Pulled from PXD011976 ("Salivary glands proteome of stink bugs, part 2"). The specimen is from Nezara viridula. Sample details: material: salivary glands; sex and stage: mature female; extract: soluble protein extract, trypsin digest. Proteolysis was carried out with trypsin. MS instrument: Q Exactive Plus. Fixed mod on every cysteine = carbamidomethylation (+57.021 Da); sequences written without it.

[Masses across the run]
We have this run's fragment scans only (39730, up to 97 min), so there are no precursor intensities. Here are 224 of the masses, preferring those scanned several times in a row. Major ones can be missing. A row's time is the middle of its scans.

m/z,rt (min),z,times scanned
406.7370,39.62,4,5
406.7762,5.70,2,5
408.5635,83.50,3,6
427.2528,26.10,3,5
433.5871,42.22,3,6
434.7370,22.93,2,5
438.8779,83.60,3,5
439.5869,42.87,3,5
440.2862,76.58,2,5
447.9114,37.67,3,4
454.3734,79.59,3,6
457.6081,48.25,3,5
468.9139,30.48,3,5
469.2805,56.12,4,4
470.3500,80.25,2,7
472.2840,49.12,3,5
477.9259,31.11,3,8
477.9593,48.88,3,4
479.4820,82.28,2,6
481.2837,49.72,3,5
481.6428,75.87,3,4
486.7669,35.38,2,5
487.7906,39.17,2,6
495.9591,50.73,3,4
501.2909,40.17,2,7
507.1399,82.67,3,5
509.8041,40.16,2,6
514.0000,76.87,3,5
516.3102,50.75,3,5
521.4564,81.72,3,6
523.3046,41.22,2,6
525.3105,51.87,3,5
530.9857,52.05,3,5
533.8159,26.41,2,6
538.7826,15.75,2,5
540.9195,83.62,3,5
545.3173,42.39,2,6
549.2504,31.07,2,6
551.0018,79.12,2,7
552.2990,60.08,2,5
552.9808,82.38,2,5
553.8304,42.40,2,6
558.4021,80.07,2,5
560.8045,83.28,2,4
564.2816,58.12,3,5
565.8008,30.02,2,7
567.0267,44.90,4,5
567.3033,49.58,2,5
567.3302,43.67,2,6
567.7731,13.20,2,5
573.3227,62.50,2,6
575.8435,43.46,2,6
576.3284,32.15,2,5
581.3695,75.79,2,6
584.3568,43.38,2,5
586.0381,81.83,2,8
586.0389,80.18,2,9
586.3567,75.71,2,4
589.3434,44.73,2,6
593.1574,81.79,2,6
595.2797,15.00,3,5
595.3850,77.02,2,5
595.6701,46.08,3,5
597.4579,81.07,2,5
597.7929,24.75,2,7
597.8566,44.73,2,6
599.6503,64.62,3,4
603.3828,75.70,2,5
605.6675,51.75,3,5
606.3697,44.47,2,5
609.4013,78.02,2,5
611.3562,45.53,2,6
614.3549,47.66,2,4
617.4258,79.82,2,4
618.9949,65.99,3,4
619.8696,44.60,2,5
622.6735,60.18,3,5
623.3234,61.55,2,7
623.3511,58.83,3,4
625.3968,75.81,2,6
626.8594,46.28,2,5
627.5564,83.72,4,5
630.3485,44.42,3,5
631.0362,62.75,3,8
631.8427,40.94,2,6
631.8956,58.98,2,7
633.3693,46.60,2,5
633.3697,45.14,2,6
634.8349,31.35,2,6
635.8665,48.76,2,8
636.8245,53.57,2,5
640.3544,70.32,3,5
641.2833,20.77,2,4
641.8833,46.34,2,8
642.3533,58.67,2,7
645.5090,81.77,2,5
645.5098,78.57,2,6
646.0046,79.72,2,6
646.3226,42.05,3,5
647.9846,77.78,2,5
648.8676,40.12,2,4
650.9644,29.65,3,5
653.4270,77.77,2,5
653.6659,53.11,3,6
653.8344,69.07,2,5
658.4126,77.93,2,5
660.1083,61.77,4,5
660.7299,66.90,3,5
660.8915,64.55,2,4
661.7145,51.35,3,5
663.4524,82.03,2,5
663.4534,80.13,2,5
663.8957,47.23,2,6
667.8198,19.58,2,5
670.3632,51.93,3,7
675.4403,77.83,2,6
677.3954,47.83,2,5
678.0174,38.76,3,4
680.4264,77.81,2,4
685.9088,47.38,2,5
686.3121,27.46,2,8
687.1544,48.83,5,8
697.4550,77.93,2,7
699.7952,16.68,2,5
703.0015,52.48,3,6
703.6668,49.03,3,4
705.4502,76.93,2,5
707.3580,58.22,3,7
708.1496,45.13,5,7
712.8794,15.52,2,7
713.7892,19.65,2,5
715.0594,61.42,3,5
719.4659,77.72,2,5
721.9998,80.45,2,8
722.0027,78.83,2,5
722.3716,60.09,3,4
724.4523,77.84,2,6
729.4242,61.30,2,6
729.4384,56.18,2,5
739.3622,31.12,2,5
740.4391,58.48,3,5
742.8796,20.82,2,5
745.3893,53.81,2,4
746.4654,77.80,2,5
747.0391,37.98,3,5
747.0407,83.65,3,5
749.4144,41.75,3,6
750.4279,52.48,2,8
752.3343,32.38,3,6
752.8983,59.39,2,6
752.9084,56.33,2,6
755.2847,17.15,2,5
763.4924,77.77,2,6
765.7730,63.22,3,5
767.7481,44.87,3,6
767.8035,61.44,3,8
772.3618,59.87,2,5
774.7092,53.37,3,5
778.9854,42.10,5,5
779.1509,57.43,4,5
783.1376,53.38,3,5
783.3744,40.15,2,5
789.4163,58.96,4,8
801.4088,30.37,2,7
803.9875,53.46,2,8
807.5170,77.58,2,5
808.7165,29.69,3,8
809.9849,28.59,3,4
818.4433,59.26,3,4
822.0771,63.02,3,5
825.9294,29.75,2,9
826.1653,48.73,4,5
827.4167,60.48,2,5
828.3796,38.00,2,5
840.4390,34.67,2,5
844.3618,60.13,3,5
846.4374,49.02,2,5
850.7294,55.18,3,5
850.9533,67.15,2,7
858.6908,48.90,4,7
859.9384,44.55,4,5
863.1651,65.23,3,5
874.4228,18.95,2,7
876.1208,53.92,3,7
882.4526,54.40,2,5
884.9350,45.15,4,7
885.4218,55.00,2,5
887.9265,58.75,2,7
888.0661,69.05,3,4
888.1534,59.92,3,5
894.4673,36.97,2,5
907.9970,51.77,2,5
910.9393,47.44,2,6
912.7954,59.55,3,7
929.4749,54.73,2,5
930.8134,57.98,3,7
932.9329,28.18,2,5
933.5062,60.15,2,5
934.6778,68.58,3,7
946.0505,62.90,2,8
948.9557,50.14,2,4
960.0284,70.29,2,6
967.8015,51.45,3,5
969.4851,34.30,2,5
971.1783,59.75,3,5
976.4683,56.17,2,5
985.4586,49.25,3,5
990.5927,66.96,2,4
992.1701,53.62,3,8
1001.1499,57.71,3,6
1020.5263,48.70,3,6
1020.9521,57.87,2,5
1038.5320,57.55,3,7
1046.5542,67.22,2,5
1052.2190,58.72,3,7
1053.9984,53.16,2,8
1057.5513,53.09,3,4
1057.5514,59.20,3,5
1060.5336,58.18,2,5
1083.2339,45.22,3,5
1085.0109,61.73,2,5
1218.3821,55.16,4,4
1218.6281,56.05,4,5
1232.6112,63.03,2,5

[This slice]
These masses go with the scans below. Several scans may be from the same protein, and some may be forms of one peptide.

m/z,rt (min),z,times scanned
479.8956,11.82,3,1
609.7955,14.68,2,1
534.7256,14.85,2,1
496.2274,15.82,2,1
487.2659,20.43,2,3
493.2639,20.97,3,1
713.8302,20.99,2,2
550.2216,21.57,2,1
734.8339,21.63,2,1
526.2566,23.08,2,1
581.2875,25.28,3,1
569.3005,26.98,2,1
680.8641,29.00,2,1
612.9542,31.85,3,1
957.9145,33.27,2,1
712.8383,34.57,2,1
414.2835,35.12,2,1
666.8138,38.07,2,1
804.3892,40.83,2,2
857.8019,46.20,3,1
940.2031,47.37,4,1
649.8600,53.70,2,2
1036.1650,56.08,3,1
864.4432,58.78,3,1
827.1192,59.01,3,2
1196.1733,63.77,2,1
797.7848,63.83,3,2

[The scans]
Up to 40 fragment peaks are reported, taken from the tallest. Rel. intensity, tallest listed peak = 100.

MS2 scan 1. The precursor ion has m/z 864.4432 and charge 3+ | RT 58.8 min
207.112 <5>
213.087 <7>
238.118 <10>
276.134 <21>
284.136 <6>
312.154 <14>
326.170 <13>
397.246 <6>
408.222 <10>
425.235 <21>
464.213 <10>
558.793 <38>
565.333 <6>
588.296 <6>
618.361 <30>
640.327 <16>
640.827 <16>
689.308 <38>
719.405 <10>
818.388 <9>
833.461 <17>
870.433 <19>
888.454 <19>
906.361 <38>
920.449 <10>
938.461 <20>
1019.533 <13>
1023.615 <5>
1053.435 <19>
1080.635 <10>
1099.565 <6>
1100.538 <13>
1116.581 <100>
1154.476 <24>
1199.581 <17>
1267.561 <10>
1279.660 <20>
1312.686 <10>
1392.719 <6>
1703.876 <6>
Sequences that fit:
#1 AYGTAPVEVPDVIYPWNTPIFNK	99%
Assignments: 207.11 = a2; 213.09 = int PD; 284.14 = int PW; 312.15 = int VPD; 326.17 = int PVE; 408.22 = y3; 464.21 = b5; 558.79 = y9++; 618.36 = y5; 640.33 = y10++; 640.83 = y10++ isotope; 719.41 = y6; 833.46 = y7; 870.43 = b9-H2O; 888.45 = b9; 1019.53 = y8; 1099.57 = y9-NH3; 1100.54 = b11; 1116.58 = y9; 1199.58 = b12; 1279.66 = y10; 1312.69 = b13; 1392.72 = y11; 1703.88 = y14

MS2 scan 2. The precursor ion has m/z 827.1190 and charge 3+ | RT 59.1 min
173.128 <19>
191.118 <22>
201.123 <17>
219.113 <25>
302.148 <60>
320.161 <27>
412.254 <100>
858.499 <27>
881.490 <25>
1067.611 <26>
Sequences that fit:
#1 AFTVSQMALLLENSHLLAQPPAK	60%
Assignments: 191.12 = a2; 201.12 = y2-NH3; 219.11 = b2; 302.15 = b3-H2O; 320.16 = b3; 412.25 = y4

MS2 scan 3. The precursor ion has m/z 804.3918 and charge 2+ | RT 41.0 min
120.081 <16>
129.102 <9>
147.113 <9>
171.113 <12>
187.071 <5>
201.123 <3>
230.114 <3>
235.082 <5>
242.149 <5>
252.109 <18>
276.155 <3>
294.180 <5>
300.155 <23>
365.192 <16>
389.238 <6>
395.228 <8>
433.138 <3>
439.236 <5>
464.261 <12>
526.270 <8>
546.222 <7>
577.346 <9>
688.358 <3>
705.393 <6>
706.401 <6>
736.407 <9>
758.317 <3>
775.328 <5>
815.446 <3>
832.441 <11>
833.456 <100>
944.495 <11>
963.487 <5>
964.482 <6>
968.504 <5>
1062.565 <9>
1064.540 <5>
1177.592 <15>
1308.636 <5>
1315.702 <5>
Sequences that fit:
#1 LGEMDTQPPIMTFK	99%
Assignments: 120.08 = immonium F; 129.10 = y1-H2O; 147.11 = y1; 171.11 = b2; 187.07 = int GE; 230.11 = int TQ; 294.18 = y2; 300.16 = b3; 395.23 = y3; 433.14 = int GEMD; 439.24 = int PPIM; 526.27 = y4; 546.22 = b5; 736.41 = y6; 775.33 = b7; 815.45 = y7-H2O; 833.46 = y7; 944.50 = y8-NH3; 1062.57 = y9; 1177.59 = y10; 1308.64 = y11

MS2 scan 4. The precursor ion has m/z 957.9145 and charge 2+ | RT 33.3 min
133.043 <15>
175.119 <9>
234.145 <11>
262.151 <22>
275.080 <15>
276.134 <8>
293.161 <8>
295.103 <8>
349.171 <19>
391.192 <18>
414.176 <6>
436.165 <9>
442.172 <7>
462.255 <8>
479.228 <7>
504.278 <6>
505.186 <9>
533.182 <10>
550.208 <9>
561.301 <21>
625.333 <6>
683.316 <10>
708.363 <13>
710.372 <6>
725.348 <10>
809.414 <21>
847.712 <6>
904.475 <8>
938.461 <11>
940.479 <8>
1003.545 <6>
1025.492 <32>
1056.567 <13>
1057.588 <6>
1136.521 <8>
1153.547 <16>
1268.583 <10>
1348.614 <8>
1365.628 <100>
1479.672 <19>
Sequences that fit:
#1 AGFCNPDQSETFGLESR	99%
Assignments: 133.04 = immonium C(cam); 175.12 = y1; 262.15 = y2; 275.08 = int CN; 276.13 = b3; 391.19 = y3; 436.17 = b4; 504.28 = y4; 533.18 = b5-NH3; 550.21 = b5; 561.30 = y5; 683.32 = y12++; 708.36 = y6; 809.41 = y7; 938.46 = y8; 1025.49 = y9; 1136.52 = y10-NH3; 1153.55 = y10; 1268.58 = y11; 1365.63 = y12; 1479.67 = y13

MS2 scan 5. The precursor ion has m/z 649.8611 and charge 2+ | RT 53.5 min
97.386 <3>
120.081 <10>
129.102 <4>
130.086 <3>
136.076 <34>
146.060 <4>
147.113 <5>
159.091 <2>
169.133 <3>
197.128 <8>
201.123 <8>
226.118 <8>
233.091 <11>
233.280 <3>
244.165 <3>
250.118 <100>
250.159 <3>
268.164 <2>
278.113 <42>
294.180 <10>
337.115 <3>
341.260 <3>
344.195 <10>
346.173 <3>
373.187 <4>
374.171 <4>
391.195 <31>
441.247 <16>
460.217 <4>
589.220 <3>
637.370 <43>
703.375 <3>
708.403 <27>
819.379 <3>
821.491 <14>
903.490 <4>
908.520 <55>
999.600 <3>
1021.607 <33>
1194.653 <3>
Sequences that fit:
#1 NYLSLAPVFFK	99%
Assignments: 120.08 = immonium F; 129.10 = y1-H2O; 130.09 = y1-NH3; 136.08 = immonium Y; 147.11 = y1; 169.13 = int PV-CO; 197.13 = int PV; 201.12 = int LS; 250.12 = a2; 268.16 = int APV; 278.11 = b2; 294.18 = y2; 344.20 = int PVF; 373.19 = b3-H2O; 374.17 = b3-NH3; 391.20 = b3; 441.25 = y3; 460.22 = b4-H2O; 637.37 = y5; 708.40 = y6; 821.49 = y7; 908.52 = y8; 1021.61 = y9

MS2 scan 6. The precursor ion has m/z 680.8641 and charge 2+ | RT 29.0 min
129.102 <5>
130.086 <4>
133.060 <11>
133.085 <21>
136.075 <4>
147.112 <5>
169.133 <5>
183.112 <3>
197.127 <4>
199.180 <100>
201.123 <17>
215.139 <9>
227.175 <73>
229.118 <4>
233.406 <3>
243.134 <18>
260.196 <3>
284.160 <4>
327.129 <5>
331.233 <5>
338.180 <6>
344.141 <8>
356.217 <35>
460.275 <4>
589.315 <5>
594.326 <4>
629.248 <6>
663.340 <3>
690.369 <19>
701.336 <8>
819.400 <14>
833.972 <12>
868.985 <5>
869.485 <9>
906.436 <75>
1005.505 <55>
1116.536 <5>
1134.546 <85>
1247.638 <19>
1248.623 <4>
Sequences that fit:
#1 ILEVSETEEAIK	99%
Assignments: 129.10 = y1-H2O; 130.09 = y1-NH3; 147.11 = y1; 199.18 = a2; 201.12 = int EV-CO; 215.14 = int LE-CO; 227.18 = b2; 229.12 = int EV; 243.13 = int LE; 260.20 = y2; 331.23 = y3; 356.22 = b3; 460.28 = y4; 589.32 = y5; 690.37 = y6; 819.40 = y7; 906.44 = y8; 1005.51 = y9; 1116.54 = y10-H2O; 1134.55 = y10; 1247.64 = y11

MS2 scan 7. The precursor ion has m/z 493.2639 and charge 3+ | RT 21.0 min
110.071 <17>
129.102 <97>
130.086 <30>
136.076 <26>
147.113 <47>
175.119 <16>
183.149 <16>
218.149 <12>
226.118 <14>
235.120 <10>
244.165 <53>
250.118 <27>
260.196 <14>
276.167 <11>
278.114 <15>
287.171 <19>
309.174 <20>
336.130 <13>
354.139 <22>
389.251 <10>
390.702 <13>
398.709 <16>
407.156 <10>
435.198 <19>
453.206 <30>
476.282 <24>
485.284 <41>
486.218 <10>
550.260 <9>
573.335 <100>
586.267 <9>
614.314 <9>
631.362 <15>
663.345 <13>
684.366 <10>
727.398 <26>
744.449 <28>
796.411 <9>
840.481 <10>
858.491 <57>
Sequences that fit:
#1 ESHVPINQPSLTR	99%
Assignments: 110.07 = immonium H; 175.12 = y1; 276.17 = y2; 287.17 = y5++; 336.13 = b3-H2O; 354.14 = b3; 389.25 = y3; 435.20 = b4-H2O; 453.21 = b4; 476.28 = y4; 550.26 = b5; 573.34 = y5; 663.35 = b6; 684.37 = y6-NH3
Further peaks fit a co-eluting peptide: KNIEEIIK [z=2] - 147.11 = y1; 260.20 = y2; 614.31 = b5; 631.36 = y5; 727.40 = b6; 744.45 = y6; 840.48 = b7; 858.49 = y7

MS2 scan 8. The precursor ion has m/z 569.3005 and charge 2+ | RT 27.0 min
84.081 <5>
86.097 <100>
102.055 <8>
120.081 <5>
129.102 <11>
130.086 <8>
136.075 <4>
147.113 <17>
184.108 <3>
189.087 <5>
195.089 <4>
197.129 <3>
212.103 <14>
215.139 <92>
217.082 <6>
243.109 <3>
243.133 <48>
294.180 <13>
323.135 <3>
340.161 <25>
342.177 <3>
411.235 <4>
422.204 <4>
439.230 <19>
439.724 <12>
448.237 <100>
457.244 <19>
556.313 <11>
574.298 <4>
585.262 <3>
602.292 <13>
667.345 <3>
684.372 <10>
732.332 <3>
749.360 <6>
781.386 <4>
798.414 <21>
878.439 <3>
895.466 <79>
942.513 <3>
Sequences that fit:
#1 IEPNQVYFK	99%
Assignments: 84.08 = immonium K-NH3; 86.10 = immonium L/I; 102.06 = immonium E; 120.08 = immonium F; 129.10 = y1-H2O; 130.09 = y1-NH3; 136.08 = immonium Y; 147.11 = y1; 184.11 = int PN-CO; 212.10 = int PN; 215.14 = a2; 243.11 = int NQ; 243.13 = b2; 294.18 = y2; 340.16 = int PNQ; 342.18 = int NQV; 439.23 = int PNQV; 439.72 = y7-NH3++; 448.24 = y7++; 457.24 = y3; 556.31 = y4; 602.29 = int PNQVY; 667.35 = y5-NH3; 684.37 = y5; 749.36 = int PNQVYF; 781.39 = y6-NH3; 798.41 = y6; 878.44 = y7-NH3; 895.47 = y7

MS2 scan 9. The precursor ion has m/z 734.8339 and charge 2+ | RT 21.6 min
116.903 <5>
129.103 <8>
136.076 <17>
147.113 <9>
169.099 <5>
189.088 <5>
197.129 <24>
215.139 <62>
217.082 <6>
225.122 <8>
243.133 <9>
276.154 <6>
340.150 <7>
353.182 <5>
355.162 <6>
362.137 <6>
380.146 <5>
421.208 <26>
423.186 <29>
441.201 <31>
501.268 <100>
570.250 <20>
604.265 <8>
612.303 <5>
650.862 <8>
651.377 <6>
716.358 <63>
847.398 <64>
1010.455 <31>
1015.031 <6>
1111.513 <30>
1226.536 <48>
Sequences that fit:
#1 EIDTYMSQPQEK	99%
Assignments: 129.10 = y1-H2O; 136.08 = immonium Y; 147.11 = y1; 189.09 = int DT-CO; 215.14 = a2; 217.08 = int DT; 225.12 = b2-H2O; 243.13 = b2; 276.15 = y2; 340.15 = b3-H2O; 355.16 = int PQE; 362.14 = int DTY-H2O; 380.15 = int DTY; 441.20 = b4-H2O; 501.27 = y4; 604.27 = b5-H2O; 612.30 = y5-NH3; 716.36 = y6; 847.40 = y7; 1010.46 = y8; 1111.51 = y9; 1226.54 = y10

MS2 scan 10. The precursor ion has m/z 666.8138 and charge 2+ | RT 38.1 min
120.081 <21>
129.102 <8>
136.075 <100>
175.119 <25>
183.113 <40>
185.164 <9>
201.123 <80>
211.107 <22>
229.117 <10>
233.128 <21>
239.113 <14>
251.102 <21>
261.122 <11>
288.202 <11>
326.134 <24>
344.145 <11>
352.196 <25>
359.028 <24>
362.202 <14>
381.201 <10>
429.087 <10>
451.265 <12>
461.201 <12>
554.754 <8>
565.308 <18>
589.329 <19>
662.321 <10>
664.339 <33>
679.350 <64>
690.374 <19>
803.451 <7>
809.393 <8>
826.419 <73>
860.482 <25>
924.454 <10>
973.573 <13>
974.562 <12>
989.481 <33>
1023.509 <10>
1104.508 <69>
Sequences that fit:
#1 EVDYFNNYLR	99%
Assignments: 120.08 = immonium F; 136.08 = immonium Y; 175.12 = y1; 201.12 = a2; 211.11 = b2-H2O; 229.12 = b2; 288.20 = y2; 326.13 = b3-H2O; 344.15 = b3; 451.27 = y3; 565.31 = y4; 662.32 = y5-NH3; 679.35 = y5; 809.39 = y6-NH3; 826.42 = y6; 989.48 = y7; 1104.51 = y8

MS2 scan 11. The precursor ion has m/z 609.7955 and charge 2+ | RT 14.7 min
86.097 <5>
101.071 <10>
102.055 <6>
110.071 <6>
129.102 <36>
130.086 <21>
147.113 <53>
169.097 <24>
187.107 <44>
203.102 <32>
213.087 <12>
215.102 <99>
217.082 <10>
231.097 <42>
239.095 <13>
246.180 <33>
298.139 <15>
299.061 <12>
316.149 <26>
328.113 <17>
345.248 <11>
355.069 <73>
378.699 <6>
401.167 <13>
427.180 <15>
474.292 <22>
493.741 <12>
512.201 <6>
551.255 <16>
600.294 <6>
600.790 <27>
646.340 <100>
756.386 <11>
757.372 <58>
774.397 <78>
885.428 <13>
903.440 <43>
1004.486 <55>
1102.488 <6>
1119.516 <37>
Sequences that fit:
#1 VDTEQGDEVVK	99%
Assignments: 101.07 = immonium Q; 102.06 = immonium E; 129.10 = y1-H2O; 130.09 = y1-NH3; 147.11 = y1; 187.11 = a2; 203.10 = int TE-CO; 213.09 = int TE-H2O; 215.10 = b2; 217.08 = int DT; 231.10 = int TE; 246.18 = y2; 298.14 = b3-H2O; 316.15 = b3; 345.25 = y3; 378.70 = y7-H2O++; 401.17 = int GDEV; 427.18 = b4-H2O; 474.29 = y4; 493.74 = y9-H2O++; 551.26 = y10-H2O++; 600.79 = parent-H2O++; 646.34 = y6; 756.39 = y7-H2O; 757.37 = y7-NH3; 774.40 = y7; 885.43 = y8-H2O; 903.44 = y8; 1004.49 = y9; 1102.49 = y10-NH3; 1119.52 = y10

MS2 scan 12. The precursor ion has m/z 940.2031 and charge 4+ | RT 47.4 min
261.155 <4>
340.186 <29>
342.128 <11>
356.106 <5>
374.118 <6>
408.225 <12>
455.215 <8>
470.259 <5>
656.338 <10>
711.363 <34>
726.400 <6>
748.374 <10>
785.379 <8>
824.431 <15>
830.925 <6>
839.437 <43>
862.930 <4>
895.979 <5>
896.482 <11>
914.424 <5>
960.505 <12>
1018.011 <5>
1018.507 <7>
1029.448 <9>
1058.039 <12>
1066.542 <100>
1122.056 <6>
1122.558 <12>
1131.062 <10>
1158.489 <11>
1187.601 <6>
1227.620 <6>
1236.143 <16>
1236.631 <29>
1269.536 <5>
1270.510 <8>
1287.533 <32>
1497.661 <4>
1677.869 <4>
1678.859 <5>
Sequences that fit:
#1 LLDQWEEDEEPLEPDELPEHLRPQPSLDFNK	99%
Assignments: 261.16 = y2; 340.19 = int EPL; 342.13 = int EPD; 356.11 = int EED-H2O; 374.12 = int EED; 408.23 = y3; 455.22 = int LEPD; 470.26 = b4; 656.34 = b5; 711.36 = y18+++; 785.38 = b6; 824.43 = y21+++; 830.93 = y14-NH3++; 839.44 = y14++; 895.98 = y15++; 914.42 = b7; 960.51 = y16++; 1018.01 = y17++; 1018.51 = y17++ isotope; 1029.45 = b8; 1058.04 = y18-NH3++; 1066.54 = y18++; 1122.06 = y19-H2O++; 1122.56 = y19-NH3++; 1131.06 = y19++; 1158.49 = b9; 1187.60 = y20++; 1227.62 = y21-NH3++; 1236.14 = y21++; 1269.54 = b10-H2O; 1270.51 = b10-NH3; 1287.53 = b10; 1497.66 = b12; 1677.87 = y14; 1678.86 = y14 isotope

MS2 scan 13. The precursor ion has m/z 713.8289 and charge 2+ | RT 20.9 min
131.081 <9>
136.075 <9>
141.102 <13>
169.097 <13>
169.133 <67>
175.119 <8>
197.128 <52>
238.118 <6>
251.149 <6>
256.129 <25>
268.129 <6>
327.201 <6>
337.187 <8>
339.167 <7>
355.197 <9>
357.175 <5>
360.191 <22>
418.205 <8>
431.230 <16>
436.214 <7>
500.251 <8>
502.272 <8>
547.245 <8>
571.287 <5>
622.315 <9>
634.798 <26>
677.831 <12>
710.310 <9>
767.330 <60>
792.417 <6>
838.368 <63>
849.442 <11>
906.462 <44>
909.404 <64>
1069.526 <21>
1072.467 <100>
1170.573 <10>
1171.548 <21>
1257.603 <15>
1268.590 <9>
Sequences that fit: unassigned
Part of the spectrum fits: APSTYGGGLSVSSSR [z=2] - 169.10 = b2; 175.12 = y1; 256.13 = b3; 357.18 = b4; 436.21 = y4; 622.32 = y6; 792.42 = y8; 849.44 = y9; 906.46 = y10; 1069.53 = y11; 1170.57 = y12; 1257.60 = y13

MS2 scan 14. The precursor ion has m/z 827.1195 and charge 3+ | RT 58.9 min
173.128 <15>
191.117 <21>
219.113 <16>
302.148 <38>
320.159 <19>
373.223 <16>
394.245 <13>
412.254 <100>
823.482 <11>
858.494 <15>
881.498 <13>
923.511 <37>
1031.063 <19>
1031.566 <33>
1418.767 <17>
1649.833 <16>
Sequences that fit:
#1 AFTVSQMALLLENSHLLAQPPAK	60%
Assignments: 191.12 = a2; 219.11 = b2; 302.15 = b3-H2O; 320.16 = b3; 394.25 = y4-H2O; 412.25 = y4; 923.51 = y17++; 1031.06 = y19++; 1031.57 = y19++ isotope

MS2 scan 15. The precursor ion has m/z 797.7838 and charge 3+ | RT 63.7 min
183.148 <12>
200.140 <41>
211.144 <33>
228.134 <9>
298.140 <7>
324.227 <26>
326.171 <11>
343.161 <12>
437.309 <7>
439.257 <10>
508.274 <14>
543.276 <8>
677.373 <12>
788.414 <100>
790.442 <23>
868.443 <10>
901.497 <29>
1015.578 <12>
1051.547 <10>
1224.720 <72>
Sequences that fit:
#1 NIDVTPIDLSVPLIIPGLASSEK	90%
Assignments: 183.15 = int PI-CO; 200.14 = a2; 211.14 = int PI; 228.13 = b2; 324.23 = int PLI; 326.17 = int PID; 343.16 = b3; 437.31 = int PLII; 439.26 = int PIDL; 543.28 = b5; 788.41 = y8; 868.44 = b8; 901.50 = y9; 1224.72 = y12

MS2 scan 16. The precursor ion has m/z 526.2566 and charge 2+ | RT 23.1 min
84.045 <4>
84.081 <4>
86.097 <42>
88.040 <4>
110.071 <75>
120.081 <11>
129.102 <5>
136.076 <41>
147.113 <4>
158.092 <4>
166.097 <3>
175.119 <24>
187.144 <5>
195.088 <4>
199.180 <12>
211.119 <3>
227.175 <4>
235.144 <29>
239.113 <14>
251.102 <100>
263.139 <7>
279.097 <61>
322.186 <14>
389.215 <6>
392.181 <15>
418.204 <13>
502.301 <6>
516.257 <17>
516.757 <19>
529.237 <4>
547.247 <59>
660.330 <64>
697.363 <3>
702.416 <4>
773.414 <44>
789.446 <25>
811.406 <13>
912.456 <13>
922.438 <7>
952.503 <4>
Sequences that fit:
#1 DYLIEQDR	99%
Assignments: 84.05 = immonium E-H2O; 86.10 = immonium L/I; 88.04 = a1; 136.08 = immonium Y; 158.09 = y1-NH3; 175.12 = y1; 199.18 = int LI-CO; 227.18 = int LI; 251.10 = a2; 279.10 = b2; 392.18 = b3; 418.20 = y3; 529.24 = y4-H2O; 547.25 = y4; 660.33 = y5; 773.41 = y6
Further peaks fit a co-eluting peptide: VYSSILNQK [z=2] - 147.11 = y1; 263.14 = b2; 389.22 = y3; 502.30 = y4; 702.42 = y6; 789.45 = y7; 952.50 = y8

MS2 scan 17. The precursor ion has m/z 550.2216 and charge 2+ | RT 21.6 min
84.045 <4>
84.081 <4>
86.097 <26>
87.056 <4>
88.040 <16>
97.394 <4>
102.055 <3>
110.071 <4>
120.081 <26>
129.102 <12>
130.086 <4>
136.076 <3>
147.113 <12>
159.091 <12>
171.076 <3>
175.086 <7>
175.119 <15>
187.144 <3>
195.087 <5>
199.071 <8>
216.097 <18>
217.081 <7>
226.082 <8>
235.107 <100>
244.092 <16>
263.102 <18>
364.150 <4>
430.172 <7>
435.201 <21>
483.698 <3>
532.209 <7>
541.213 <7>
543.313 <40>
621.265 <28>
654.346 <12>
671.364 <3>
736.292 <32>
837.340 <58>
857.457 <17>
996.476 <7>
Sequences that fit:
#1 DFTDADMER	99%
Assignments: 84.05 = immonium E-H2O; 88.04 = a1; 102.06 = immonium E; 120.08 = immonium F; 175.12 = y1; 199.07 = int TD-H2O; 217.08 = int TD; 235.11 = a2; 263.10 = b2; 364.15 = b3; 435.20 = y3; 483.70 = y8-H2O++; 541.21 = parent-H2O++; 621.27 = y5; 736.29 = y6; 837.34 = y7

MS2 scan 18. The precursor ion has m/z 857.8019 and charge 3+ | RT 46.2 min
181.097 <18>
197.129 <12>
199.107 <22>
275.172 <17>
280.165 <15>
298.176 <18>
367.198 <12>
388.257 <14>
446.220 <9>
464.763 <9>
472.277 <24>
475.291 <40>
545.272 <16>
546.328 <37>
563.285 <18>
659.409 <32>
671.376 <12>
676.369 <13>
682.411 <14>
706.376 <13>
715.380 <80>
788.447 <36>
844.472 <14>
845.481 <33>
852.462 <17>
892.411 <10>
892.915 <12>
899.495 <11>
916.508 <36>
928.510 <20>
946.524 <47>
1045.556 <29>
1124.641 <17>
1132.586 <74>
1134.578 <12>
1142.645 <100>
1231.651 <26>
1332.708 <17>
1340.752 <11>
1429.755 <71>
Sequences that fit:
#1 TKLEPLYTPVPTVSEQELASLGAK	99%
Assignments: 181.10 = int TP-H2O; 197.13 = int PV; 199.11 = int TP; 275.17 = y3; 280.17 = int TPV-H2O; 298.18 = int TPV; 388.26 = y4; 464.76 = b8-H2O++; 472.28 = b4; 475.29 = y5; 546.33 = y6; 659.41 = y7; 671.38 = int PLYTPV; 682.41 = b6; 706.38 = y14-H2O++; 715.38 = y14++; 788.45 = y8; 845.48 = b7; 899.50 = y9-NH3; 916.51 = y9; 928.51 = b8-H2O; 946.52 = b8; 1045.56 = y10; 1124.64 = b10-H2O; 1132.59 = y11; 1142.65 = b10; 1231.65 = y12; 1332.71 = y13; 1340.75 = b12; 1429.76 = y14

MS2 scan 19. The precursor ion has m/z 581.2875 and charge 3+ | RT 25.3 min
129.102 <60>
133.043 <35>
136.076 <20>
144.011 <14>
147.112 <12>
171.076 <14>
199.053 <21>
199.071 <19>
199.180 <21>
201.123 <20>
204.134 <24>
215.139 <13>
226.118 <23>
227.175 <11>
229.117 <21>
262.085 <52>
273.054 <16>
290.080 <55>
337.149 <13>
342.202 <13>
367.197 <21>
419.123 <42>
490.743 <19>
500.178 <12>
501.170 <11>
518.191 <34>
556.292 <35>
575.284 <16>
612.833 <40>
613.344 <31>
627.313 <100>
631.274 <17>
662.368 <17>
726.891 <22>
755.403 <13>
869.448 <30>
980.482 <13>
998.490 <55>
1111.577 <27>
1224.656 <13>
Sequences that fit:
#1 CEEVLIENKPYYGK	99%
Assignments: 129.10 = y1-H2O; 133.04 = a1; 136.08 = immonium Y; 147.11 = y1; 199.18 = int LI-CO; 201.12 = int EV-CO; 204.13 = y2; 227.18 = int LI; 229.12 = int EV; 262.09 = a2; 290.08 = b2; 342.20 = int EVL; 367.20 = y3; 419.12 = b3; 490.74 = y8-H2O++; 500.18 = b4-H2O; 518.19 = b4; 556.29 = y9++; 575.28 = parent-H2O+++; 612.83 = y10++; 627.31 = y5; 631.27 = b5; 662.37 = y11++; 726.89 = y12++; 755.40 = y6; 869.45 = y7; 980.48 = y8-H2O; 998.49 = y8; 1111.58 = y9; 1224.66 = y10

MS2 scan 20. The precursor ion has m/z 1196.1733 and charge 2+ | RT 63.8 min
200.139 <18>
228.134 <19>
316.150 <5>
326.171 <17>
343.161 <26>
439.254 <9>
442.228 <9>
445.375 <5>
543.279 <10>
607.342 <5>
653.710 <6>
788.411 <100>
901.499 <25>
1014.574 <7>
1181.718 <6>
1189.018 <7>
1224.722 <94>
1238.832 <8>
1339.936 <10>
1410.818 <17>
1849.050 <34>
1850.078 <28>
The same neutral mass as scan 15, in a different charge state and at about the same time. Shared peaks include scan 15's b2, b3, b5, y8, y9 and y12.
Sequences that fit:
#1 NIDVTPIDLSVPLIIPGLASSEK	90%
Assignments: 200.14 = a2; 228.13 = b2; 316.15 = int DVT; 326.17 = int PID; 343.16 = b3; 439.25 = int PIDL; 442.23 = b4; 543.28 = b5; 788.41 = y8; 901.50 = y9; 1014.57 = y10; 1224.72 = y12; 1410.82 = y14; 1849.05 = y18

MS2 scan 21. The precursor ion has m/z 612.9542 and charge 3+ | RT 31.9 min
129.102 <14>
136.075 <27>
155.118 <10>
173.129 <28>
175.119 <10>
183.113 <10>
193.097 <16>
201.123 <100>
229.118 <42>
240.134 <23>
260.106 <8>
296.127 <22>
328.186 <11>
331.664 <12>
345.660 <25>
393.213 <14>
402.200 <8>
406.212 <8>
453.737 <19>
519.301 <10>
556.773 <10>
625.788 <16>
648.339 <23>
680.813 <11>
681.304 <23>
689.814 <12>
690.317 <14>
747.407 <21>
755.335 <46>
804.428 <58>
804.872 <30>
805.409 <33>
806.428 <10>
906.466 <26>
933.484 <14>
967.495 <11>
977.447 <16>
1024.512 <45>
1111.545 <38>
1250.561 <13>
Sequences that fit:
#1 DLVMQCLDDKDESIR	99%
Assignments: 175.12 = y1; 201.12 = a2; 229.12 = b2; 328.19 = b3; 625.79 = y10++; 680.81 = y11-H2O++; 681.30 = y11-NH3++; 689.81 = y11++; 690.32 = y11++ isotope; 747.41 = y6; 755.34 = y12++; 804.87 = y13++; 977.45 = y8; 1250.56 = y10
Further peaks fit a co-eluting peptide: LSGYGVELQMK [z=2] - 406.21 = y3; 648.34 = y5; 804.43 = y7; 967.50 = y8; 1024.51 = y9; 1111.55 = y10

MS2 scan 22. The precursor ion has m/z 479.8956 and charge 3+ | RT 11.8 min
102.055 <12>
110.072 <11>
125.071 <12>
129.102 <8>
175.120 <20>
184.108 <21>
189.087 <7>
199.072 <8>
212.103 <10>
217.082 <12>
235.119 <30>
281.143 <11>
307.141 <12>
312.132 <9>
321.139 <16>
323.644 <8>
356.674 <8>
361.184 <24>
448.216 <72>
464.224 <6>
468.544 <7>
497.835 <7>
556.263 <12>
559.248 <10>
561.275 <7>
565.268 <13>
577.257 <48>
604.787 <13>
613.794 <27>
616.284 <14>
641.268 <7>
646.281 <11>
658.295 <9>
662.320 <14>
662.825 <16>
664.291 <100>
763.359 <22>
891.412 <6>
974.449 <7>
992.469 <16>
Sequences that fit:
#1 NPPHTQVSESGER	99%
Assignments: 102.06 = immonium E; 110.07 = immonium H; 175.12 = y1; 184.11 = a2; 189.09 = int SE-CO; 199.07 = int SE-H2O; 212.10 = b2; 217.08 = int SE; 235.12 = int PH; 323.64 = y6-H2O++; 361.18 = y3; 448.22 = y4; 464.22 = int PHTQ; 556.26 = y10-H2O++; 559.25 = y5-H2O; 561.28 = int PPHTQ; 565.27 = y10++; 577.26 = y5; 604.79 = y11-H2O++; 613.79 = y11++; 646.28 = y6-H2O; 658.30 = b6-NH3; 662.32 = y12++; 662.83 = y12++ isotope; 664.29 = y6; 763.36 = y7; 891.41 = y8; 974.45 = y9-H2O; 992.47 = y9

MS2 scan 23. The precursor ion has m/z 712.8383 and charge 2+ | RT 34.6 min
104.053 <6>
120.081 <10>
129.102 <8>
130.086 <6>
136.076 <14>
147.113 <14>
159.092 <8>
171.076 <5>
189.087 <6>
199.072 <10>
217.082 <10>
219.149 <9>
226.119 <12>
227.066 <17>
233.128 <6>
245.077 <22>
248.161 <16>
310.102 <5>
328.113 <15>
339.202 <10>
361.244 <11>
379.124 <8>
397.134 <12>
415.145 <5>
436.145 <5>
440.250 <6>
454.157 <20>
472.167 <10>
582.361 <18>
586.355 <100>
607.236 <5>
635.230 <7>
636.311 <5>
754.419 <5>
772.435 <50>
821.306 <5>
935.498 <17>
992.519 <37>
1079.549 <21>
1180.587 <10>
Sequences that fit:
#1 EDTSGYWPQLTK	99%
Assignments: 129.10 = y1-H2O; 130.09 = y1-NH3; 136.08 = immonium Y; 147.11 = y1; 159.09 = immonium W; 171.08 = int TS-H2O; 189.09 = int TS; 217.08 = a2; 226.12 = int PQ; 227.07 = b2-H2O; 245.08 = b2; 248.16 = y2; 328.11 = b3-H2O; 339.20 = int PQL; 361.24 = y3; 415.15 = b4-H2O; 440.25 = int PQLT; 472.17 = b5-H2O; 586.36 = y5; 635.23 = b6-H2O; 754.42 = y6-H2O; 772.44 = y6; 821.31 = b7-H2O; 935.50 = y7; 992.52 = y8; 1079.55 = y9

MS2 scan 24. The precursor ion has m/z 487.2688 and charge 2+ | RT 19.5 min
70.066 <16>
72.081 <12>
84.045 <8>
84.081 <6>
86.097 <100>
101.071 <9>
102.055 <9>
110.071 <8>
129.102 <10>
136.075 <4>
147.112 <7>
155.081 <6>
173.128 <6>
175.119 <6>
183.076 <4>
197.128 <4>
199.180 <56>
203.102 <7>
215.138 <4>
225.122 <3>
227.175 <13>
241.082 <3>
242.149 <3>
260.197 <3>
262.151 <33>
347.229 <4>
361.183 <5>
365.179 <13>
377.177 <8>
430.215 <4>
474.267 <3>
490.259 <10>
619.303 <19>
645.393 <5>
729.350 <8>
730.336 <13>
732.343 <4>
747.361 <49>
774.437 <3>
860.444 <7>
Sequences that fit:
#1 IIQELDSR	99%
Assignments: 84.05 = immonium E-H2O; 86.10 = immonium L/I; 101.07 = immonium Q; 102.06 = immonium E; 175.12 = y1; 199.18 = a2; 227.18 = b2; 242.15 = int IQ; 262.15 = y2; 365.18 = y6-H2O++; 377.18 = y3; 490.26 = y4; 619.30 = y5; 729.35 = y6-H2O; 730.34 = y6-NH3; 747.36 = y6; 860.44 = y7

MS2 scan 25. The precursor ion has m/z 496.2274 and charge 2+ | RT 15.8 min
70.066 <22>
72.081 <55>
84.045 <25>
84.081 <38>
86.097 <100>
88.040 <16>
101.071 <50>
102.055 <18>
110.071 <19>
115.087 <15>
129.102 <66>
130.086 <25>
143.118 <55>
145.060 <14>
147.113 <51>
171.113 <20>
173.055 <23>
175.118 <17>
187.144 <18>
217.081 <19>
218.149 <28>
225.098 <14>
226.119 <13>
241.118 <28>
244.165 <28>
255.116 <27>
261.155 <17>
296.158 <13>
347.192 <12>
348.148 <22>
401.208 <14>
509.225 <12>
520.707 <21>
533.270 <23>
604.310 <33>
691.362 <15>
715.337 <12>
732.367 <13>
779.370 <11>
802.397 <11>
Sequences that fit:
#1 DGSQAWEAK	99%
Assignments: 84.05 = immonium E-H2O; 84.08 = immonium K-NH3; 88.04 = a1; 101.07 = immonium Q; 102.06 = immonium E; 129.10 = y1-H2O; 130.09 = y1-NH3; 145.06 = a2; 147.11 = y1; 173.06 = b2; 218.15 = y2; 347.19 = y3; 533.27 = y4; 604.31 = y5; 715.34 = y6-NH3; 732.37 = y6

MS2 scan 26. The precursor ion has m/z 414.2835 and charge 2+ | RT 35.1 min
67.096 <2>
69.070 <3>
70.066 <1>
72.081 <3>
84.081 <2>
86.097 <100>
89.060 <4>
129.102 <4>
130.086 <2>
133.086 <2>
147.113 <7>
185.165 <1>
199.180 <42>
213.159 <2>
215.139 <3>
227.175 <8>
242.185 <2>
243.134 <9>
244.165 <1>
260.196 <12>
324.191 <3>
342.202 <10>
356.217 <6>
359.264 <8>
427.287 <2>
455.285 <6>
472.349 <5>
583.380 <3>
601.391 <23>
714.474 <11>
Sequences that fit:
#1 IIEIVLK	95%
Assignments: 72.08 = immonium V; 84.08 = immonium K-NH3; 86.10 = immonium L/I; 129.10 = y1-H2O; 130.09 = y1-NH3; 147.11 = y1; 185.17 = int IV-CO; 199.18 = a2; 213.16 = int IV; 215.14 = int IE-CO; 227.18 = b2; 242.19 = y2-H2O; 243.13 = int IE; 260.20 = y2; 324.19 = int EIV-H2O; 342.20 = int EIV; 356.22 = b3; 359.26 = y3; 455.29 = int IEIV; 472.35 = y4; 583.38 = y5-H2O; 601.39 = y5; 714.47 = y6

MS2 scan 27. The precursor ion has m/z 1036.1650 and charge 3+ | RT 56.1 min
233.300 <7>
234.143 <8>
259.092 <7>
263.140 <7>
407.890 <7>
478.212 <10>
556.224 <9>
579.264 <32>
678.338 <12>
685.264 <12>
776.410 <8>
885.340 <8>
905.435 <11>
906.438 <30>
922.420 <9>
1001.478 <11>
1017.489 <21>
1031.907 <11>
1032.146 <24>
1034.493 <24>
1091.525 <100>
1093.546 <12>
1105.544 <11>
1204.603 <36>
Sequences that fit:
#1 GITEYLVEEAPAEEEELLGQDIVTDESK	90%
Assignments: 234.14 = y2; 259.09 = int EE; 478.21 = y4; 556.22 = int PAEEE; 579.26 = y5; 678.34 = y6; 685.26 = int PAEEEE; 776.41 = b7; 906.44 = y8; 1001.48 = y18++; 1017.49 = y9-NH3; 1034.49 = b9; 1091.53 = y10; 1105.54 = b10; 1204.60 = y11

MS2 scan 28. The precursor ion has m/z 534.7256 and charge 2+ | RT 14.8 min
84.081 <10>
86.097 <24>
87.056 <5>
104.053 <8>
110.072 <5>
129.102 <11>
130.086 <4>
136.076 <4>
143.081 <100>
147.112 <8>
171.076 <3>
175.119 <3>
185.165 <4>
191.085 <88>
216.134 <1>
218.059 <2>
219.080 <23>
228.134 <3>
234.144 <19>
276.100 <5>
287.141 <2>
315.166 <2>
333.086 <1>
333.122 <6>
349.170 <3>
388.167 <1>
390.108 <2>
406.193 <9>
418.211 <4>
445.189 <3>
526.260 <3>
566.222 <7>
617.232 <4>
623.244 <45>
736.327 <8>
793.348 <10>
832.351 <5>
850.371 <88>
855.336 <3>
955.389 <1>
Sequences that fit:
#1 SMGGLGCGDSK	99%
Assignments: 84.08 = immonium K-NH3; 86.10 = immonium L/I; 104.05 = immonium M; 129.10 = y1-H2O; 130.09 = y1-NH3; 147.11 = y1; 191.09 = a2; 216.13 = y2-H2O; 218.06 = int GC; 219.08 = b2; 228.13 = int GGL; 234.14 = y2; 276.10 = b3; 333.09 = int CGD; 333.12 = b4; 349.17 = y3; 388.17 = int GLGC; 390.11 = int GCGD; 406.19 = y4; 566.22 = y5; 623.24 = y6; 736.33 = y7; 793.35 = y8; 850.37 = y9

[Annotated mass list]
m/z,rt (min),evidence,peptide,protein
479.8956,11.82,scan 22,NPPHTQVSESGER,RRM domain-containing protein (A0A9P0E7J8)
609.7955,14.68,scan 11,VDTEQGDEVVK,Serrate RNA effector molecule homolog (A0A9P0E3L2)
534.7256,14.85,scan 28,SMGGLGCGDSK,CS domain-containing protein (A0A9P0H4Y9)
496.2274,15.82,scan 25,DGSQAWEAK,LDLR chaperone boca (A0A9P0HQZ4)
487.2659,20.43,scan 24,IIQELDSR,Serrate RNA effector molecule homolog (A0A9P0E3L2)
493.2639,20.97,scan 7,ESHVPINQPSLTR,AP-3 complex subunit delta (A0A9P0H5K7)
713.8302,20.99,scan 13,unknown,-
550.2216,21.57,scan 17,DFTDADMER,LDLR chaperone boca (A0A9P0HQZ4)
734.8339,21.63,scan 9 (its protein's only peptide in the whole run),EIDTYMSQPQEK,Chromatin target of PRMT1 protein C-terminal domain-containing protein (A0A9P0HF67) (rests on one peptide)
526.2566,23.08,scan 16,DYLIEQDR,LDLR chaperone boca (A0A9P0HQZ4)
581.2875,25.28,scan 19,CEEVLIENKPYYGK,LDLR chaperone boca (A0A9P0HQZ4)
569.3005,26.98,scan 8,IEPNQVYFK,CS domain-containing protein (A0A9P0H4Y9)
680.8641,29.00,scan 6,ILEVSETEEAIK,AP-3 complex subunit delta (A0A9P0H5K7)
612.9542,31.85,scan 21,DLVMQCLDDKDESIR,AP-3 complex subunit delta (A0A9P0H5K7)
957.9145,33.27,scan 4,AGFCNPDQSETFGLESR,Serrate RNA effector molecule homolog (A0A9P0E3L2)
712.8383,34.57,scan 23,EDTSGYWPQLTK,CS domain-containing protein (A0A9P0H4Y9)
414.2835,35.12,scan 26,IIEIVLK,CS domain-containing protein (A0A9P0H4Y9)
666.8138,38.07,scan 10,EVDYFNNYLR,Serrate RNA effector molecule homolog (A0A9P0E3L2)
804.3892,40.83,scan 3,LGEMDTQPPIMTFK,Serrate RNA effector molecule homolog (A0A9P0E3L2)
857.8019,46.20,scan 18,TKLEPLYTPVPTVSEQELASLGAK,Serrate RNA effector molecule homolog (A0A9P0E3L2)
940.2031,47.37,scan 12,LLDQWEEDEEPLEPDELPEHLRPQPSLDFNK,LDLR chaperone boca (A0A9P0HQZ4)
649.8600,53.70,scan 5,NYLSLAPVFFK,AP-3 complex subunit delta (A0A9P0H5K7)
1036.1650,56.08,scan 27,GITEYLVEEAPAEEEELLGQDIVTDESK,Serrate RNA effector molecule homolog (A0A9P0E3L2)
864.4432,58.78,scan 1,AYGTAPVEVPDVIYPWNTPIFNK,RRM domain-containing protein (A0A9P0E7J8)
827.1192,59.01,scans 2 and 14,AFTVSQMALLLENSHLLAQPPAK (uncertain),"AP-3 complex subunit delta (A0A9P0H5K7), if the peptide is right"
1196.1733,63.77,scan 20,NIDVTPIDLSVPLIIPGLASSEK,AP-3 complex subunit delta (A0A9P0H5K7)
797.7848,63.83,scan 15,NIDVTPIDLSVPLIIPGLASSEK,AP-3 complex subunit delta (A0A9P0H5K7)

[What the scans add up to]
- Scans 1 and 22: 2 peptides of RRM domain-containing protein (NEZAVI_LOCUS4338, A0A9P0E7J8). These scans cover residues 4-26 and 120-132 of its 392 residues.
- Scans 3, 4, 10, 11, 18, 24 and 27: 7 peptides of Serrate RNA effector molecule homolog (NEZAVI_LOCUS1492, A0A9P0E3L2). These scans cover residues 94-107, 192-202, 469-493, 499-526, 595-618 and 673-682 of its 761 residues.
- Scans 5, 6, 7, 15, 20 and 21: 5 peptides of AP-3 complex subunit delta (NEZAVI_LOCUS6057, A0A9P0H5K7). These scans cover residues 217-227, 343-357, 531-542, 694-716 and 915-927 of its 1155 residues. Scans 2 and 14 may belong here too.
- Scans 8, 23, 26 and 28: 4 peptides of CS domain-containing protein (NEZAVI_LOCUS5625, A0A9P0H4Y9). These scans cover residues 38-46, 79-85, 88-99 and 136-146 of its 167 residues.
- Scans 12, 16, 17, 19 and 25: 5 peptides of LDLR chaperone boca (NEZAVI_LOCUS14475, A0A9P0HQZ4). These scans cover residues 35-74 and 142-172 of its 189 residues.